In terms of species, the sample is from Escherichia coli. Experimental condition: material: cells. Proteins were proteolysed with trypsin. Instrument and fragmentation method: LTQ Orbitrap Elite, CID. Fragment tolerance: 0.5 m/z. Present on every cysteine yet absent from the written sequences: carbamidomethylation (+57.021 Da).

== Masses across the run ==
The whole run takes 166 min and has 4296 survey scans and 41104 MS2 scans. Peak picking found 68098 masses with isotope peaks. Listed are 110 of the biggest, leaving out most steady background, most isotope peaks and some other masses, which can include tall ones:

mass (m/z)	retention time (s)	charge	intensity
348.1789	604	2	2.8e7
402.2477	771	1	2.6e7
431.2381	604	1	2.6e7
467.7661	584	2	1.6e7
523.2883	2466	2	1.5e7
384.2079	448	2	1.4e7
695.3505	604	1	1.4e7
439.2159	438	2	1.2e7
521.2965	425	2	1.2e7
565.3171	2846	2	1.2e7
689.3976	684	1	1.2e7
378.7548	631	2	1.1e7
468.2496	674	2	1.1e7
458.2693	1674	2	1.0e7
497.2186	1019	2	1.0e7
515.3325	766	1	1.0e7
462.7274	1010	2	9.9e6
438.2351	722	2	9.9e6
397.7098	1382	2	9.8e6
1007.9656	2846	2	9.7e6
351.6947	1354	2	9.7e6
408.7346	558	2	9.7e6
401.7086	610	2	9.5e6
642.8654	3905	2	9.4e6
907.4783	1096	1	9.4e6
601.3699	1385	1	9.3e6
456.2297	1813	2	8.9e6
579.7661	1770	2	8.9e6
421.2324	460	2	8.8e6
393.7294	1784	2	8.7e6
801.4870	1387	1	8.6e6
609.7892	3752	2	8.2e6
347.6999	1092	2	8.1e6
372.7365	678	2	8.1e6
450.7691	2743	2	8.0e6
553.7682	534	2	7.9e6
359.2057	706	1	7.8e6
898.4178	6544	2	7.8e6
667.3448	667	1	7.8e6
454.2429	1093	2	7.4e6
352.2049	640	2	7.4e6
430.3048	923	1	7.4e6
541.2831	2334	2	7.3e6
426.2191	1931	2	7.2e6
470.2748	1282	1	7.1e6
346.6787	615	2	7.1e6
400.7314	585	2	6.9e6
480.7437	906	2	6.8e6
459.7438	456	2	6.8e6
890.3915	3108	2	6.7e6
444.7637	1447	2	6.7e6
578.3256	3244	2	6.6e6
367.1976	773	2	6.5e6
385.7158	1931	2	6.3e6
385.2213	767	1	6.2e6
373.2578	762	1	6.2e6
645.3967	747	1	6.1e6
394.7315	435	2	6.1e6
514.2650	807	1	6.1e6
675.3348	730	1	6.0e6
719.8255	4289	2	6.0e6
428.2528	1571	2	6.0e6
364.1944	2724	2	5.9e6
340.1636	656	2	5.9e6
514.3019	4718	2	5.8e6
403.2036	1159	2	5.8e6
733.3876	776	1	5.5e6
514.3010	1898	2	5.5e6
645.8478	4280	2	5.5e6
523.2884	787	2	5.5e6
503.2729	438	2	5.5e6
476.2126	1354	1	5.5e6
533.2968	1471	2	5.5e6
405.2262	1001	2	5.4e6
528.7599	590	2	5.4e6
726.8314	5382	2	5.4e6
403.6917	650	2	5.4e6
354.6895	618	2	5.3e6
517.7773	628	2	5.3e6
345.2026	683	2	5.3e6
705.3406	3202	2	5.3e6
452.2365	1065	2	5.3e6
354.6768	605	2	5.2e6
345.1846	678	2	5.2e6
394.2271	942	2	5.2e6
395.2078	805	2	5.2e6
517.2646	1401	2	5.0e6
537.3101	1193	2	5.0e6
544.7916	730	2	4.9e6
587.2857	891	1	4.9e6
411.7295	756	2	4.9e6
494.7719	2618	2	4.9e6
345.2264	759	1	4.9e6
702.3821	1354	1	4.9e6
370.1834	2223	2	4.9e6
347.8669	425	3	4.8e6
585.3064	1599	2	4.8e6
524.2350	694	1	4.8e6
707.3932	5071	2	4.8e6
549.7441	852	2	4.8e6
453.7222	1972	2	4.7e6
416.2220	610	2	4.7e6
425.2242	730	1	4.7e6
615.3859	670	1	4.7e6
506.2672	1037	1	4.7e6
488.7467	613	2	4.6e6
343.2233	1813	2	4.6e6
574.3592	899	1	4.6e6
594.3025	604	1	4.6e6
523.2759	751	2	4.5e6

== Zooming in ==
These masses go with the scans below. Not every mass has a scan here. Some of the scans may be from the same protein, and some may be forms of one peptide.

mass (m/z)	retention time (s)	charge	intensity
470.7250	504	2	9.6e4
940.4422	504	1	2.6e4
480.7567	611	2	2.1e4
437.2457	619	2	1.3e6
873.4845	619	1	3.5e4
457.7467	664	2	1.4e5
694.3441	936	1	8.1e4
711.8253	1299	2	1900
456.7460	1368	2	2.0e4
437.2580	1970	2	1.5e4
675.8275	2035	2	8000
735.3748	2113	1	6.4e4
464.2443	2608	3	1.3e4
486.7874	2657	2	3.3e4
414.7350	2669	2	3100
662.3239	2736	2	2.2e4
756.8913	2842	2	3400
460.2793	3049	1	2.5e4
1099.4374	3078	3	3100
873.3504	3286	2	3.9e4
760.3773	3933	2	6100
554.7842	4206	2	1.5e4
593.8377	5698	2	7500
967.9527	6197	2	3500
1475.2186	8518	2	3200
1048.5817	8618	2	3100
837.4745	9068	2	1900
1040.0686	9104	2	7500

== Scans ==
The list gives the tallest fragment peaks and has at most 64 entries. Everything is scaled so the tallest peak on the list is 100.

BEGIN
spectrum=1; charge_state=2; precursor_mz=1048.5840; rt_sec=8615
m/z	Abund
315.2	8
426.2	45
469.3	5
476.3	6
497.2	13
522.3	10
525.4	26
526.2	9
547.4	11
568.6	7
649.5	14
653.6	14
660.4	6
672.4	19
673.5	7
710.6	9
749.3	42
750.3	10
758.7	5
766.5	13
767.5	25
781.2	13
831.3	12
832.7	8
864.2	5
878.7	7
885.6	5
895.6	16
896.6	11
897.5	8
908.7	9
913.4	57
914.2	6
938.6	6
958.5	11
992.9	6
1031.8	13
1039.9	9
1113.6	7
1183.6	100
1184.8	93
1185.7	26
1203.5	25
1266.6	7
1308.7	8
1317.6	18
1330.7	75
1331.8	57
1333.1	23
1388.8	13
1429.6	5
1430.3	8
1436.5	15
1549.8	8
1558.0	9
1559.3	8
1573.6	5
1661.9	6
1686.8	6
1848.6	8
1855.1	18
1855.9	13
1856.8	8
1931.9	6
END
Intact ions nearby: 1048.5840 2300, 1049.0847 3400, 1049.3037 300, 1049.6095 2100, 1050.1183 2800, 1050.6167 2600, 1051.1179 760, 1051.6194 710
Marked peaks:
mz,ion
547.4,y5
660.4,y6
958.5,y9
1183.6,y12
1330.7,y13
1429.6,y14
1558.0,y15
1686.8,y16
1855.1,y18
766.5,b7
913.4,b8
1266.6,b12
1436.5,b14
1549.8,b15
522.3,b5-17
749.3,b7-17
895.6,b8-18
1661.9,b16-17
1931.9,b19-18
885.6,a8
750.3,b7-17 iso1
896.6,b8-18 iso1
914.2,b8 iso1
1184.8,y12 iso1
1331.8,y13 iso1
1855.9,y18 iso1
Top hit: QIPAEQVFPGAQGLLEGLTK (high)

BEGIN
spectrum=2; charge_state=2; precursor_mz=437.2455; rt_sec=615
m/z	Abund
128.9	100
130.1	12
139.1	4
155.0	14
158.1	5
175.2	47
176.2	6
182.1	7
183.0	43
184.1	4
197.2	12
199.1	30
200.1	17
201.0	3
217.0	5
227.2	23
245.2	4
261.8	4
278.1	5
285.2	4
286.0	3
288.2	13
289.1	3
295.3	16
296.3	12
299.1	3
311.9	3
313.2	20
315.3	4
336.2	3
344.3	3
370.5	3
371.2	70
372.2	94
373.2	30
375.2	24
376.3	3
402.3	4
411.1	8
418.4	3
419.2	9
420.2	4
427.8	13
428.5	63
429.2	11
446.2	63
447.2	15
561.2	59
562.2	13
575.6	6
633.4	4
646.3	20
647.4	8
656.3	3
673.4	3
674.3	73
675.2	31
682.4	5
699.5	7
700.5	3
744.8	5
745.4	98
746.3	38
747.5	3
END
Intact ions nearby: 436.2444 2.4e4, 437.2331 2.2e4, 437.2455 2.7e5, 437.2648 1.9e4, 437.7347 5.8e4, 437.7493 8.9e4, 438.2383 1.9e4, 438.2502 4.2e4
Marked peaks:
mz,ion
175.2,y1
375.2,y3
446.2,y4
561.2,y5
674.3,y6
745.4,y7
200.1,b2
313.2,b3
699.5,b7
158.1,y1-17
656.3,y6-18
182.1,b2-18
183.0,b2-17
295.3,b3-18
411.1,b4-17
682.4,b7-17
285.2,a3
428.5,p-18(2+)
376.3,y3 iso1
447.2,y4 iso1
562.2,y5 iso1
675.2,y6 iso1
700.5,b7 iso1
746.3,y7 iso1
Top hit: KAIDAAER (high)

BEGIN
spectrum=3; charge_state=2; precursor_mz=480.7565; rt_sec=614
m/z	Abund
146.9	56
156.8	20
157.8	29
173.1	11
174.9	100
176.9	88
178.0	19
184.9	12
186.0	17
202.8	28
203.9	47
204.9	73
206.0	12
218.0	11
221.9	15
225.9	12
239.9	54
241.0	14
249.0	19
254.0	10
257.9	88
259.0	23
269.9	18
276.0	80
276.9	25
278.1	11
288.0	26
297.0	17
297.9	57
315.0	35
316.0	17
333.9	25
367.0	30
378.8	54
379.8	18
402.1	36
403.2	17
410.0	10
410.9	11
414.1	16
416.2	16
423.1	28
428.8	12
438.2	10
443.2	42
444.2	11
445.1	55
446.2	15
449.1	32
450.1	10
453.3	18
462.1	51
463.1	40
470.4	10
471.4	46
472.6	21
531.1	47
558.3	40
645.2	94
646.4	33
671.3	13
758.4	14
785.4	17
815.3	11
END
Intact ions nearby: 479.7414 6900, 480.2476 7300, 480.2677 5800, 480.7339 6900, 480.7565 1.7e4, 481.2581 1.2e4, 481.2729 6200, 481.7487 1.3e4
Marked peaks:
mz,ion
146.9,y1
218.0,y2
315.0,y3
443.2,y4
558.3,y5
645.2,y6
758.4,y7
202.8,b2
297.0,y3-18
184.9,b2-18
174.9,a2
288.0,a3
471.4,p-18(2+)
444.2,y4 iso1
Top hit: DSLSDKPAK (high)

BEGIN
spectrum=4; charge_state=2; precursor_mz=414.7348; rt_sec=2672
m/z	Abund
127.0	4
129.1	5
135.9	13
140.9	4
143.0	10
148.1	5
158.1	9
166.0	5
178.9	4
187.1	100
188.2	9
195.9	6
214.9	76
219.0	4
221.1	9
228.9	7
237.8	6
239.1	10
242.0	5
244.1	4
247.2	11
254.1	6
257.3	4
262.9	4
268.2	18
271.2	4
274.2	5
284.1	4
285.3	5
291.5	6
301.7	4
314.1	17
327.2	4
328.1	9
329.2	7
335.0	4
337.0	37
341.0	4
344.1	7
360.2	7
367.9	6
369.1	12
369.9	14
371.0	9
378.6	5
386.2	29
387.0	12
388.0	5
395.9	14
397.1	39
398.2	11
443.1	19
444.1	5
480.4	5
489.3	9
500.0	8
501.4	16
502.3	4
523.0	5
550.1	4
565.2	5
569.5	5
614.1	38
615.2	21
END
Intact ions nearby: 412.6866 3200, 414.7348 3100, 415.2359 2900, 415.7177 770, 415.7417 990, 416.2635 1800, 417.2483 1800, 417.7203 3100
Marked peaks:
mz,ion
386.2,y4
501.4,y5
614.1,y6
214.9,b2
328.1,b3
443.1,b4
369.1,y4-17
187.1,a2
444.1,b4 iso1
502.3,y5 iso1
Top hit: TLLDGPGR (fairly high)

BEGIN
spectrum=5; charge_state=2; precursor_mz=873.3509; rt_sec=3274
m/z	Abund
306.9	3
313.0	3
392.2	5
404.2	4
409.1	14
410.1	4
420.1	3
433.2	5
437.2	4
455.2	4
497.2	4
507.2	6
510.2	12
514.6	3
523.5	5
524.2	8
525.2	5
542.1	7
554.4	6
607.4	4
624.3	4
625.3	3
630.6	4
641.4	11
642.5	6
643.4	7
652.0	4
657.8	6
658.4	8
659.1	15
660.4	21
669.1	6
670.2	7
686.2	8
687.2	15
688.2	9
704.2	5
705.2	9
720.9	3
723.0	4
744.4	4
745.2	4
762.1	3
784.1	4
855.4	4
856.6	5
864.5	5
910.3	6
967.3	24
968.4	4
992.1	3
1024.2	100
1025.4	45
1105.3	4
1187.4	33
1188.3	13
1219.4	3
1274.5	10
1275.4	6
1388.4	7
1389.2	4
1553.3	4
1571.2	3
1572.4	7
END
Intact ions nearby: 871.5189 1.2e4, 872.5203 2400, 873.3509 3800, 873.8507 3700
Marked peaks:
mz,ion
409.1,y3
510.2,y4
641.4,y5
910.3,y8
967.3,y9
1024.2,y10
1187.4,y11
1274.5,y12
1388.4,y13
1105.3,b12
392.2,y3-17
624.3,y5-17
542.1,b6-17
704.2,b7-18
705.2,b7-17
1219.4,b13-17
410.1,y3 iso1
642.5,y5 iso1
968.4,y9 iso1
1025.4,y10 iso1
1188.3,y11 iso1
1275.4,y12 iso1
Top hit: GNGENSYGGN(-nh3)GDMTYAR (low); or GNGEN(-nh3)SYGGNGDMTYAR (very low); or GN(-nh3)GENSYGGNGDMTYAR (very low)

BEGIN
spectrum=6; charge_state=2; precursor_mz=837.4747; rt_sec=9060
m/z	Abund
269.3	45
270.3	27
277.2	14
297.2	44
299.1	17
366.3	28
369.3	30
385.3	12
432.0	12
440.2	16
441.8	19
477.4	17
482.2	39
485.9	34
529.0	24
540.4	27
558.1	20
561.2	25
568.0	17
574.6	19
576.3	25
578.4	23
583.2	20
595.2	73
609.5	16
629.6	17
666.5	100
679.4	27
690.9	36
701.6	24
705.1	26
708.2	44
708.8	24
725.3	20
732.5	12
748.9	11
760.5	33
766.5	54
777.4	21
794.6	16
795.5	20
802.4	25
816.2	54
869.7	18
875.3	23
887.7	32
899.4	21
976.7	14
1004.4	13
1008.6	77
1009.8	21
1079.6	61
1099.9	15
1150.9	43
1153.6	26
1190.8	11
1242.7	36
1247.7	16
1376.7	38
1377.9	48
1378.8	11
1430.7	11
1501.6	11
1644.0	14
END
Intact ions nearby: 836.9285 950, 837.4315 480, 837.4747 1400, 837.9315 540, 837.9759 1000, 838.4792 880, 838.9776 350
Marked peaks:
mz,ion
1008.6,y9
1079.6,y10
540.4,y10(2+)
369.3,b3
482.2,b4
595.2,b5
666.5,b6
1004.4,b9
1430.7,b13
578.4,b5-17
1009.8,y9 iso1
Top hit: (pyro)-QCPILAPQLEALLPK (high)

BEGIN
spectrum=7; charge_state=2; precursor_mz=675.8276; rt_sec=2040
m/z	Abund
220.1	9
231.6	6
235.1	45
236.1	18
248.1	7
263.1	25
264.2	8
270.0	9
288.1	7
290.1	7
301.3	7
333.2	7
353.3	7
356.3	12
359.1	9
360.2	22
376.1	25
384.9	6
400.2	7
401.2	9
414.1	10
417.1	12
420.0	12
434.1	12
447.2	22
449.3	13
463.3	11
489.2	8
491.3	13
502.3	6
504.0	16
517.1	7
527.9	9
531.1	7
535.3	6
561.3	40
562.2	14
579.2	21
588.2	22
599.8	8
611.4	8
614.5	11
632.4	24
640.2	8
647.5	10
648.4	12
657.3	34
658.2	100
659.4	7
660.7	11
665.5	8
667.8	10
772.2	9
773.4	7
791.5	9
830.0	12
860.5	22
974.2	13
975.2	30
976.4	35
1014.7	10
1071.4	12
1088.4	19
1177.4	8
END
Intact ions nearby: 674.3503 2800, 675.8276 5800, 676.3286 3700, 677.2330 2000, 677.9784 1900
Marked peaks:
mz,ion
360.2,y3
447.2,y4
504.0,y5
561.3,y6
860.5,y9
975.2,y10
1088.4,y11
263.1,b2
376.1,b3
491.3,b4
1071.4,y11-17
588.2,b5-17
772.2,b7-18
235.1,a2
463.3,a4
562.2,y6 iso1
Top hit: YVLDNGQGGSGQR (high)

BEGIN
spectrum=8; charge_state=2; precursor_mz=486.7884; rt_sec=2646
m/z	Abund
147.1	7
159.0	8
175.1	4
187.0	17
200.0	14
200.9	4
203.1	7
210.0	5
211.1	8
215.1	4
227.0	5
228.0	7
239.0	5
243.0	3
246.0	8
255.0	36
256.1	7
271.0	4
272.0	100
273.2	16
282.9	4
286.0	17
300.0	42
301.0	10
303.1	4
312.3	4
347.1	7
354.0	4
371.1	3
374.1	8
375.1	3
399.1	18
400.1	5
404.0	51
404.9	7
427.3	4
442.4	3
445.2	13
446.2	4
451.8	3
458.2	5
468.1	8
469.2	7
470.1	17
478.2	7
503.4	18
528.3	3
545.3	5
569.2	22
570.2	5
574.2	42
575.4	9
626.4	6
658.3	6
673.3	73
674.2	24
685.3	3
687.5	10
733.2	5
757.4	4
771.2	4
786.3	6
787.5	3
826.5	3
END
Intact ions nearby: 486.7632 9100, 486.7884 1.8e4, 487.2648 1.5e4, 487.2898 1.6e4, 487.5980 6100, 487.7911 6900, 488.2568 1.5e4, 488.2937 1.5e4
Marked peaks:
mz,ion
147.1,y1
303.1,y2
374.1,y3
445.2,y4
574.2,y5
673.3,y6
786.3,y7
300.0,b2
399.1,b3
528.3,b4
826.5,b7
286.0,y2-17
272.0,a2
371.1,a3
375.1,y3 iso1
400.1,b3 iso1
446.2,y4 iso1
674.2,y6 iso1
787.5,y7 iso1
Top hit: WIVEAARK (high)

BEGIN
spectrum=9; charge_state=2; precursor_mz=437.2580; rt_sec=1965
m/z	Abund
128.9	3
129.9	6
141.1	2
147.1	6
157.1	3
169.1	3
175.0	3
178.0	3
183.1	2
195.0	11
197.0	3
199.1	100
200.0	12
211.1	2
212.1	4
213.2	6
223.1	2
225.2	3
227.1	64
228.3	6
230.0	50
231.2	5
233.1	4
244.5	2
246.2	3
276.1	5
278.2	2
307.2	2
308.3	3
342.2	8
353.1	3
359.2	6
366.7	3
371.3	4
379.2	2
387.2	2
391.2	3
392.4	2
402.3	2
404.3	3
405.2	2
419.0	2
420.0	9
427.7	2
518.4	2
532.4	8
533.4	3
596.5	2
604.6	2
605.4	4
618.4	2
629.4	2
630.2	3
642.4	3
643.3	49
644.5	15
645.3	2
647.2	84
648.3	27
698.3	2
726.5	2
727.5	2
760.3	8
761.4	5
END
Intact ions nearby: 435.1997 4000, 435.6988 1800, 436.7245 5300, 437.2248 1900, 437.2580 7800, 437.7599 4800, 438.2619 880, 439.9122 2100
Marked peaks:
mz,ion
147.1,y1
246.2,y2
404.3,y4
532.4,y5
647.2,y6
760.3,y7
227.1,b2
342.2,b3
727.5,b7
199.1,a2
533.4,y5 iso1
648.3,y6 iso1
761.4,y7 iso1
Top hit: LLDQGTVK (high)

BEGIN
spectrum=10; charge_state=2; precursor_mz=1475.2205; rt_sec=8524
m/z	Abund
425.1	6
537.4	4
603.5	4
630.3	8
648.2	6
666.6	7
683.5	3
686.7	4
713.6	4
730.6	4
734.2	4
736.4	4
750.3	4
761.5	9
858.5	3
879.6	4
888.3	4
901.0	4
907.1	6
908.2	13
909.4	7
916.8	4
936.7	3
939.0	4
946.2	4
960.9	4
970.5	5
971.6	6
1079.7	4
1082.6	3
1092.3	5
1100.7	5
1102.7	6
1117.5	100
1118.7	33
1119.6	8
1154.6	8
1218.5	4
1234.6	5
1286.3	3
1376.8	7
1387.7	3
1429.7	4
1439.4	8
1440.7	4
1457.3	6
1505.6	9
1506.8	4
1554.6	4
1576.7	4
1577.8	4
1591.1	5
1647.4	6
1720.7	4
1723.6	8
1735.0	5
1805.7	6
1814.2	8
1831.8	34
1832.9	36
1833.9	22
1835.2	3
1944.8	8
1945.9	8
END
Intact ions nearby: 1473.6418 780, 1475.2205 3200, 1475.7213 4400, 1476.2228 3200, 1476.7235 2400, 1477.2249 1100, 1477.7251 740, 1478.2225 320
Marked peaks:
mz,ion
1117.5,y12
1505.6,y15
1576.7,y16
1831.8,y19
1944.8,y20
648.2,b5
761.5,b6
908.2,b7
888.3,y9-18
630.3,b5-18
909.4,b7 iso1
1577.8,y16 iso1
1945.9,y20 iso1
Top hit: EIFEELFPLPSAAECVPGGPSVACSSAK (fairly high)

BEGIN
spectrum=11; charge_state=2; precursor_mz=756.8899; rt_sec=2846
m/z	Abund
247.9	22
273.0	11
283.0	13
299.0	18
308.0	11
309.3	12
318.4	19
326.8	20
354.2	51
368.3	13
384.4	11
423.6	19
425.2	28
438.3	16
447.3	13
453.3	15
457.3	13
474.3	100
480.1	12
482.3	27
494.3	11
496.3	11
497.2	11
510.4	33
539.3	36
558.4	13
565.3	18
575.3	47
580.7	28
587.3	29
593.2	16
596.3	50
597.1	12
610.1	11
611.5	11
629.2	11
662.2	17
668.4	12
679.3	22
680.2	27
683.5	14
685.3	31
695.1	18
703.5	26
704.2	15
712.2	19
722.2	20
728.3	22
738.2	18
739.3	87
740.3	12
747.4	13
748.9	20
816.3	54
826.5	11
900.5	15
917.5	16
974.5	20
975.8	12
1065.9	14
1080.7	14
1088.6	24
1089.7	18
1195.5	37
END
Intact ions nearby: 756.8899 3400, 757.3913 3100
Marked peaks:
mz,ion
447.3,y4
575.3,y5
703.5,y6
816.3,y7
917.5,y8
974.5,y9
1088.6,y10
354.2,b3
425.2,b4
539.3,b5
596.3,b6
1195.5,b11
900.5,y8-17
679.3,b7-18
680.2,b7-17
597.1,b6 iso1
1089.7,y10 iso1
Top hit: (pyro)-QELANGTLKQENGK (high)

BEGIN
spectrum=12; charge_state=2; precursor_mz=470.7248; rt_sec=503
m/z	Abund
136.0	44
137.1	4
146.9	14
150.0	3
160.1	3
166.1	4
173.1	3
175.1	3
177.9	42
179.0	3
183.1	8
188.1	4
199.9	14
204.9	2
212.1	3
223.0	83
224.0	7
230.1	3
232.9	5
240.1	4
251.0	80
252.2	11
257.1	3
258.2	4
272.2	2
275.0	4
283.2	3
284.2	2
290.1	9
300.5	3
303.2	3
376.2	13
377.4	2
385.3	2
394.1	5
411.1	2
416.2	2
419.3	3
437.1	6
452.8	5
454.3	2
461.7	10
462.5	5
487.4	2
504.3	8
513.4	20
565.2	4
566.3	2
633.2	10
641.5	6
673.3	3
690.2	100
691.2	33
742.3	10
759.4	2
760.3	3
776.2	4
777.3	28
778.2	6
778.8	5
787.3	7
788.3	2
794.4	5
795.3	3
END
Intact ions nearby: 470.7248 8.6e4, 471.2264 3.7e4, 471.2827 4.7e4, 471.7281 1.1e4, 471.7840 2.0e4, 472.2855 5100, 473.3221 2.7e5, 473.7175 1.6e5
Marked peaks:
mz,ion
146.9,y1
275.0,y2
376.2,y3
504.3,y4
633.2,y5
690.2,y6
777.3,y7
251.0,b2
437.1,b4
565.2,b5
794.4,b7
257.1,y2-18
232.9,b2-18
290.1,b3-18
776.2,b7-18
223.0,a2
461.7,p-18(2+)
691.2,y6 iso1
778.2,y7 iso1
Top hit: YSGEQTQK (high)

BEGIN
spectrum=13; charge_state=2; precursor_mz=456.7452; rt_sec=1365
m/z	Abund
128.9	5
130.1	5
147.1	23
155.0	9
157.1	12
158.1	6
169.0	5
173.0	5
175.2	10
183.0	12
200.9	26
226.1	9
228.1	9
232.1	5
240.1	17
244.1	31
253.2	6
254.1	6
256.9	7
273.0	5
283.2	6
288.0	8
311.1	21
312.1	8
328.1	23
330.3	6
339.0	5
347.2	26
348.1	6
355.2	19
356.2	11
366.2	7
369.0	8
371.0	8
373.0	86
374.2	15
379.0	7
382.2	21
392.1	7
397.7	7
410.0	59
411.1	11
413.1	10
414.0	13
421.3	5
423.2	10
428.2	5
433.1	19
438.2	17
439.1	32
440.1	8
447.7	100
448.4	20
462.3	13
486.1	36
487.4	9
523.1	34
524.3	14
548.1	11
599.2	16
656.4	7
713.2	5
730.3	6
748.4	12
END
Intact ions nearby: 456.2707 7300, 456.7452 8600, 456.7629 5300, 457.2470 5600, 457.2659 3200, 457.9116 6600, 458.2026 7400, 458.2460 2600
Marked peaks:
mz,ion
147.1,y1
347.2,y3
462.3,y4
599.2,y5
200.9,b2
130.1,y1-17
330.3,y3-17
183.0,b2-18
433.1,b4-18
548.1,b5-18
748.4,b7-18
173.0,a2
447.7,p-18(2+)
Top hit: EALHDSLK (high)

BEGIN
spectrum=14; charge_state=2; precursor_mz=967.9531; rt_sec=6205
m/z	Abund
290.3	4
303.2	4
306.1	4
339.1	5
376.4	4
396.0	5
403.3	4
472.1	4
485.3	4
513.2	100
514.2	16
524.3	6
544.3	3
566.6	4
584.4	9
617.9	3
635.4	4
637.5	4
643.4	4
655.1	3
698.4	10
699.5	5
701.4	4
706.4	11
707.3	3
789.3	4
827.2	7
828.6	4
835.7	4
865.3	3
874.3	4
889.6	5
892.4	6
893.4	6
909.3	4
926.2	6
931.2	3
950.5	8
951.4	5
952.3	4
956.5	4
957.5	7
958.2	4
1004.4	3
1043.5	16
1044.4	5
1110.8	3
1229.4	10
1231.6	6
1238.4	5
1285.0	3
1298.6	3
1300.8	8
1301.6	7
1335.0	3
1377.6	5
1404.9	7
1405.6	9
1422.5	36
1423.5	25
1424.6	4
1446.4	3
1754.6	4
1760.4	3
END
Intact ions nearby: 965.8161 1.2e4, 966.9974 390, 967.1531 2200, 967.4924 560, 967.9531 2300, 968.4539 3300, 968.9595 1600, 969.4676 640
Marked peaks:
mz,ion
303.2,y2
513.2,y4
584.4,y5
698.4,y6
956.5,y8
1043.5,y9
1229.4,y10
1300.8,y11
472.1,b5
635.4,b6
706.4,b7
892.4,b8
1422.5,b13
874.3,b8-18
1405.6,b13-17
514.2,y4 iso1
699.5,y6 iso1
707.3,b7 iso1
1044.4,y9 iso1
1301.6,y11 iso1
1423.5,b13 iso1
Top hit: DVDAAYAWSEENAPLQR (high)

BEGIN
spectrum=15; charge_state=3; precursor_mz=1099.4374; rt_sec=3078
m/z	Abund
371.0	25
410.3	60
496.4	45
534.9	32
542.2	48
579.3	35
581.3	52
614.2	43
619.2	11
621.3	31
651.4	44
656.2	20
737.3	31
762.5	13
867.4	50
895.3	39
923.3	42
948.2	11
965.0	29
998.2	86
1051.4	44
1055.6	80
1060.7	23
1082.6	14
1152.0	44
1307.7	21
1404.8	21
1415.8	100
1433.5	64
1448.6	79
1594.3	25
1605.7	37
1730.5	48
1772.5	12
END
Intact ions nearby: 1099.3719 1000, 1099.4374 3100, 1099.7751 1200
Marked peaks: nothing assigned
Top hit: no peptide assigned

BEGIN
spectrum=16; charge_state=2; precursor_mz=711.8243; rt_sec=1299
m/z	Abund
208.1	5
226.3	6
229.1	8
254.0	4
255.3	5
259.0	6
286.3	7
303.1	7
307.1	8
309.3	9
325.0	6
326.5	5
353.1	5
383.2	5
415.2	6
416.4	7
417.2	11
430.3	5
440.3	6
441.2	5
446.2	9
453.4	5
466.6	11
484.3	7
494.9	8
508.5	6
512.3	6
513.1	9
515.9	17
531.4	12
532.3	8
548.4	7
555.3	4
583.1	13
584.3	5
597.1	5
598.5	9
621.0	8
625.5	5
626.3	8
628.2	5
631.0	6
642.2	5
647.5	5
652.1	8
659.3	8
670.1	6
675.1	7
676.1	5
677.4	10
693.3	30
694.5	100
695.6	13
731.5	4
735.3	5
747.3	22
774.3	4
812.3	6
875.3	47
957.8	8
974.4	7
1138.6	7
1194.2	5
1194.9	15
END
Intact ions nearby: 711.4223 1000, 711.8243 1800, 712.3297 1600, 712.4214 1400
Marked peaks:
mz,ion
303.1,y2
417.2,y3
531.4,y4
747.3,y6
875.3,y7
974.4,y8
229.1,b2
548.4,b5
513.1,y4-18
659.3,b6-17
774.3,b7-17
Top hit: NNGYVQDTNNQR (high)

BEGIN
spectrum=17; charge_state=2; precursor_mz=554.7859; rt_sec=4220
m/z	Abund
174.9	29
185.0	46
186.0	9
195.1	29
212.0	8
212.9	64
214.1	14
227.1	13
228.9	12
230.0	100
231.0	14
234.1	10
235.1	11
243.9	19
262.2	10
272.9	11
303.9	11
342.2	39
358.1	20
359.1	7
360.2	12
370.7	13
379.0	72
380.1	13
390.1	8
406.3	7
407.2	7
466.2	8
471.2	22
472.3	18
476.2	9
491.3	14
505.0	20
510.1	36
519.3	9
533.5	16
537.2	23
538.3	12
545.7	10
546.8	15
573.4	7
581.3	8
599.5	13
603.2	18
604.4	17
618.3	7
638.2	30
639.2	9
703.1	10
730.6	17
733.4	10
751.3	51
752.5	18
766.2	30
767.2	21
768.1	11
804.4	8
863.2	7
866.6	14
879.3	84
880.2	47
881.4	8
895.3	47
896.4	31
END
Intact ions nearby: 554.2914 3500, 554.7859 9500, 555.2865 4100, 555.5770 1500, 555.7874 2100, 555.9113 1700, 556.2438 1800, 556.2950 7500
Marked peaks:
mz,ion
174.9,y1
379.0,y3
510.1,y4
638.2,y5
751.3,y6
879.3,y7
230.0,b2
358.1,b3
471.2,b4
212.0,b2-18
212.9,b2-17
545.7,p-18(2+)
380.1,y3 iso1
639.2,y5 iso1
752.5,y6 iso1
880.2,y7 iso1
Top hit: TQQLQMGFR (high)

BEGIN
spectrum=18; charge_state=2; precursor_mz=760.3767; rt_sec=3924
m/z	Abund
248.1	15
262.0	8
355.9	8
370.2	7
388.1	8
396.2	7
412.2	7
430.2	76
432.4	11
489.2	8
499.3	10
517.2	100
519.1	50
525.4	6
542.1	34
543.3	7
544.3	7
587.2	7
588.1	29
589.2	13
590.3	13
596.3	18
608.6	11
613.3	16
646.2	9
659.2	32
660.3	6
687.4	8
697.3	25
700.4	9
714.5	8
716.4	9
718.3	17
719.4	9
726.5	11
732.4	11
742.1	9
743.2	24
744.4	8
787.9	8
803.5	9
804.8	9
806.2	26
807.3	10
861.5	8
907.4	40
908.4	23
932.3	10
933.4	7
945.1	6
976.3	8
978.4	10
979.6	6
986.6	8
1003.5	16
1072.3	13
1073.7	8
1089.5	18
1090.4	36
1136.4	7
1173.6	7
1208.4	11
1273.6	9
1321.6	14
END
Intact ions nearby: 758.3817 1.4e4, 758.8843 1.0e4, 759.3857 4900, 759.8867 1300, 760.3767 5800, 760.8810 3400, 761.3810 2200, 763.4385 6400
Marked peaks:
mz,ion
430.2,y4
517.2,y5
588.1,y6
659.2,y7
806.2,y8
907.4,y9
978.4,y10
542.1,b5
613.3,b6
714.5,b7
861.5,b8
932.3,b9
1003.5,b10
1090.4,b11
412.2,y4-18
525.4,b5-17
596.3,b6-17
697.3,b7-17
543.3,b5 iso1
589.2,y6 iso1
660.3,y7 iso1
807.3,y8 iso1
908.4,y9 iso1
933.4,b9 iso1
Top hit: AQLNDATFAASPEGK (high)

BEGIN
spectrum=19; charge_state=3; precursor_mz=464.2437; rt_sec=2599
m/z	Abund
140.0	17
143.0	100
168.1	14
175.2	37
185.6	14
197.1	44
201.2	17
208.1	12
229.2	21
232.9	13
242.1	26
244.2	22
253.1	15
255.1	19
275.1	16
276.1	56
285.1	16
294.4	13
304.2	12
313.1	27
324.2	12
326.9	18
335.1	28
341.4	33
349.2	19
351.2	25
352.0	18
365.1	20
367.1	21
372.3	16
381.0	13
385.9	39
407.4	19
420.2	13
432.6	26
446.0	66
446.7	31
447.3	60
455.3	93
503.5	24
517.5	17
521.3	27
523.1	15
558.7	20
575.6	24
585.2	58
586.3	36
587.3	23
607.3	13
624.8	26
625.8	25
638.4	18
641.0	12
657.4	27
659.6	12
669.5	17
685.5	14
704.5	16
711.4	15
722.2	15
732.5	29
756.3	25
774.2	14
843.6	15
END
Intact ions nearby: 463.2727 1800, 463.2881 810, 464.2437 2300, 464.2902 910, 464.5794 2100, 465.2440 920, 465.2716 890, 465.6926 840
Marked peaks:
mz,ion
175.2,y1
276.1,y2
521.3,y4
722.2,y6
575.6,y10(2+)
624.8,y11(2+)
143.0,b2
242.1,b3
669.5,b7
756.3,b8
Top hit: AAVDKALSNNMTR (high)

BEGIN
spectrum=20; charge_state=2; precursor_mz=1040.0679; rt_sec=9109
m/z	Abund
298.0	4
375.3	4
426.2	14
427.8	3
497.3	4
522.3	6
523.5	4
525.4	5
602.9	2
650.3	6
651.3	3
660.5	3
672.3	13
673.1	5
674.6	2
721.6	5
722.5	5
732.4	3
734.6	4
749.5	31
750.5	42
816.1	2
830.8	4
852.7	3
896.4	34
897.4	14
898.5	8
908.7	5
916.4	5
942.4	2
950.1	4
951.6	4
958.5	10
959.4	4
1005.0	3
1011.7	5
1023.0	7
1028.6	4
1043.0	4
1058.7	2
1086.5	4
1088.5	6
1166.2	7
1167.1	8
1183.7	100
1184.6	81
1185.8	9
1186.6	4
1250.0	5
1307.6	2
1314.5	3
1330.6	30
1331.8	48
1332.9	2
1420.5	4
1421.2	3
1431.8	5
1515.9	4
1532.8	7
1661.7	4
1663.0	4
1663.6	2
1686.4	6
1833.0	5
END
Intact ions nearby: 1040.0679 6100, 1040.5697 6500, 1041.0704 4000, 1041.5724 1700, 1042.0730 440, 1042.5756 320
Relative to scan 1, this peptide measures about 17.03 Da lighter. Recurring here: that scan's y6, y9, y12 and y13. Moved by the same mass: that scan's b7 to 749.5, b8 to 896.4, b15 to 1532.8.
Marked peaks:
mz,ion
660.5,y6
958.5,y9
1183.7,y12
1330.6,y13
522.3,b5
650.3,b6
749.5,b7
896.4,b8
1532.8,b15
1661.7,b16
1011.7,y10-18
375.3,b4-18
732.4,b7-17
1515.9,b15-17
721.6,a7
651.3,b6 iso1
897.4,b8 iso1
959.4,y9 iso1
1184.6,y12 iso1
Top hit: (pyro)-QIPAEQVFPGAQGLLEGLTK (high)

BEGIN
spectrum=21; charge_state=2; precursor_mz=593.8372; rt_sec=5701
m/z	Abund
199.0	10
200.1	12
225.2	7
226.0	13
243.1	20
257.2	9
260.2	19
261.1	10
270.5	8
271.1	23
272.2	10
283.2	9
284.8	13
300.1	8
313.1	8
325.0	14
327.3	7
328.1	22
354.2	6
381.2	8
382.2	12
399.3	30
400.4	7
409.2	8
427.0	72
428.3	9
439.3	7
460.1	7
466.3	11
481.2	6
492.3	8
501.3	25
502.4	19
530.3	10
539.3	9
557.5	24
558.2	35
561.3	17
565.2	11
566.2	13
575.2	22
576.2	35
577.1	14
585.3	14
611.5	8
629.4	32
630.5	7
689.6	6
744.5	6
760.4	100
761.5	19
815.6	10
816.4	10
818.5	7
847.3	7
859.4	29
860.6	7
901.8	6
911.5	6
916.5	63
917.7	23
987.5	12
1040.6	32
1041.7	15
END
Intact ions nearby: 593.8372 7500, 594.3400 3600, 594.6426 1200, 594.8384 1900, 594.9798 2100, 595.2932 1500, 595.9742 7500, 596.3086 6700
Marked peaks:
mz,ion
260.2,y2
501.3,y4
629.4,y5
760.4,y6
859.4,y7
916.5,y8
987.5,y9
200.1,b3
271.1,b4
328.1,b5
558.2,b7
1040.6,b11
611.5,y5-18
409.2,b6-18
300.1,a5
243.1,a4 or y2-17
530.3,a7 or y10(2+)
630.5,y5 iso1
761.5,y6 iso1
917.7,y8 iso1
1041.7,b11 iso1
Top hit: AGAAGVMQQIIK (high)

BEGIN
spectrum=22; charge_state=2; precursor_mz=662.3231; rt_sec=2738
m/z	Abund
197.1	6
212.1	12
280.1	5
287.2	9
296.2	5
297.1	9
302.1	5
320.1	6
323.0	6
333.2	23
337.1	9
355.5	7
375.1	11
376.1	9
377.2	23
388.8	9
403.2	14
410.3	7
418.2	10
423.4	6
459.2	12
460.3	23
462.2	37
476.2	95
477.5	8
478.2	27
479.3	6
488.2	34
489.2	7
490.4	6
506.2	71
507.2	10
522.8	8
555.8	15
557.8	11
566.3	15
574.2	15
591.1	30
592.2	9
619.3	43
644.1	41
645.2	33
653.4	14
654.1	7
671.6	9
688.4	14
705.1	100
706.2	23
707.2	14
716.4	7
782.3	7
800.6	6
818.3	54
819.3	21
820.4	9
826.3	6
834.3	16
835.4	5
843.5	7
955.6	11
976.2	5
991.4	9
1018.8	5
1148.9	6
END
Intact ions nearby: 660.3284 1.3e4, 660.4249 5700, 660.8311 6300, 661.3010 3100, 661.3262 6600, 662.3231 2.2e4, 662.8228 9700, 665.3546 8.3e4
Marked peaks:
mz,ion
333.2,y3
462.2,y4
591.1,y5
705.1,y6
818.3,y7
955.6,y8
557.8,y10(2+)
506.2,b5
619.3,b6
991.4,b9
574.2,y5-17
488.2,b5-18
716.4,b7-17
478.2,a5 or y8(2+)
653.4,p-18(2+)
507.2,b5 iso1
592.2,y5 iso1
706.2,y6 iso1
819.3,y7 iso1
Top hit: (pyro)-QVASHINEETGR (high)

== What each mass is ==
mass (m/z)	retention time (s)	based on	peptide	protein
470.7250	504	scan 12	YSGEQTQK	tas
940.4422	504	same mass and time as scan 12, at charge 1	YSGEQTQK	tas
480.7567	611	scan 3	DSLSDKPAK	phoA
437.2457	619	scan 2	KAIDAAER	aldA
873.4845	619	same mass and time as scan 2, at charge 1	KAIDAAER	aldA
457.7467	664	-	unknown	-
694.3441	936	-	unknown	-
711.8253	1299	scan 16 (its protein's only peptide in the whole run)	NNGYVQDTNNQR	yicI (rests on one peptide)
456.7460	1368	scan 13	EALHDSLK	tas
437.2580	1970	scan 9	LLDQGTVK	ampH
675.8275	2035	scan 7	YVLDNGQGGSGQR	trpC
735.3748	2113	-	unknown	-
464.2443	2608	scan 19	AAVDKALSNNMTR	yebC
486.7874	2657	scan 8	WIVEAARK	rpsG
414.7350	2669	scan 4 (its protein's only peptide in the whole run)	TLLDGPGR	yjcZ (rests on one peptide)
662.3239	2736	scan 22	(pyro)-QVASHINEETGR	yciK
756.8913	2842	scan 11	(pyro)-QELANGTLKQENGK	acrA
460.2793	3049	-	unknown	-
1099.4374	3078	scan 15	unknown	-
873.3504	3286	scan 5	GNGENSYGGN(-nh3)GDMTYAR (only a guess)	ompF, if the peptide is right
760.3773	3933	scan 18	AQLNDATFAASPEGK	nfrA
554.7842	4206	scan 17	TQQLQMGFR	rlmD
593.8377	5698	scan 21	AGAAGVMQQIIK	rlmD
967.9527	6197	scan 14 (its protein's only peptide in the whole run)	DVDAAYAWSEENAPLQR	nrdF (rests on one peptide)
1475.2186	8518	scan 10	EIFEELFPLPSAAECVPGGPSVACSSAK	asnB
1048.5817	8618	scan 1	QIPAEQVFPGAQGLLEGLTK	sppA
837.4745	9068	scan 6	(pyro)-QCPILAPQLEALLPK	rlmD
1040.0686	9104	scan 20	(pyro)-QIPAEQVFPGAQGLLEGLTK	sppA

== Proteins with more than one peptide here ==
- Scans 6, 17 and 21: 3 peptides of 23S rRNA (uracil(1939)-C(5))-methyltransferase RlmD (rlmD, P55135). These scans cover residues 141-149, 161-175 and 367-378 of its 433 residues.
- Scans 12 and 13: 2 peptides of Protein tas (tas, P0A9T4). These scans cover residues 112-119 and 265-272 of its 346 residues.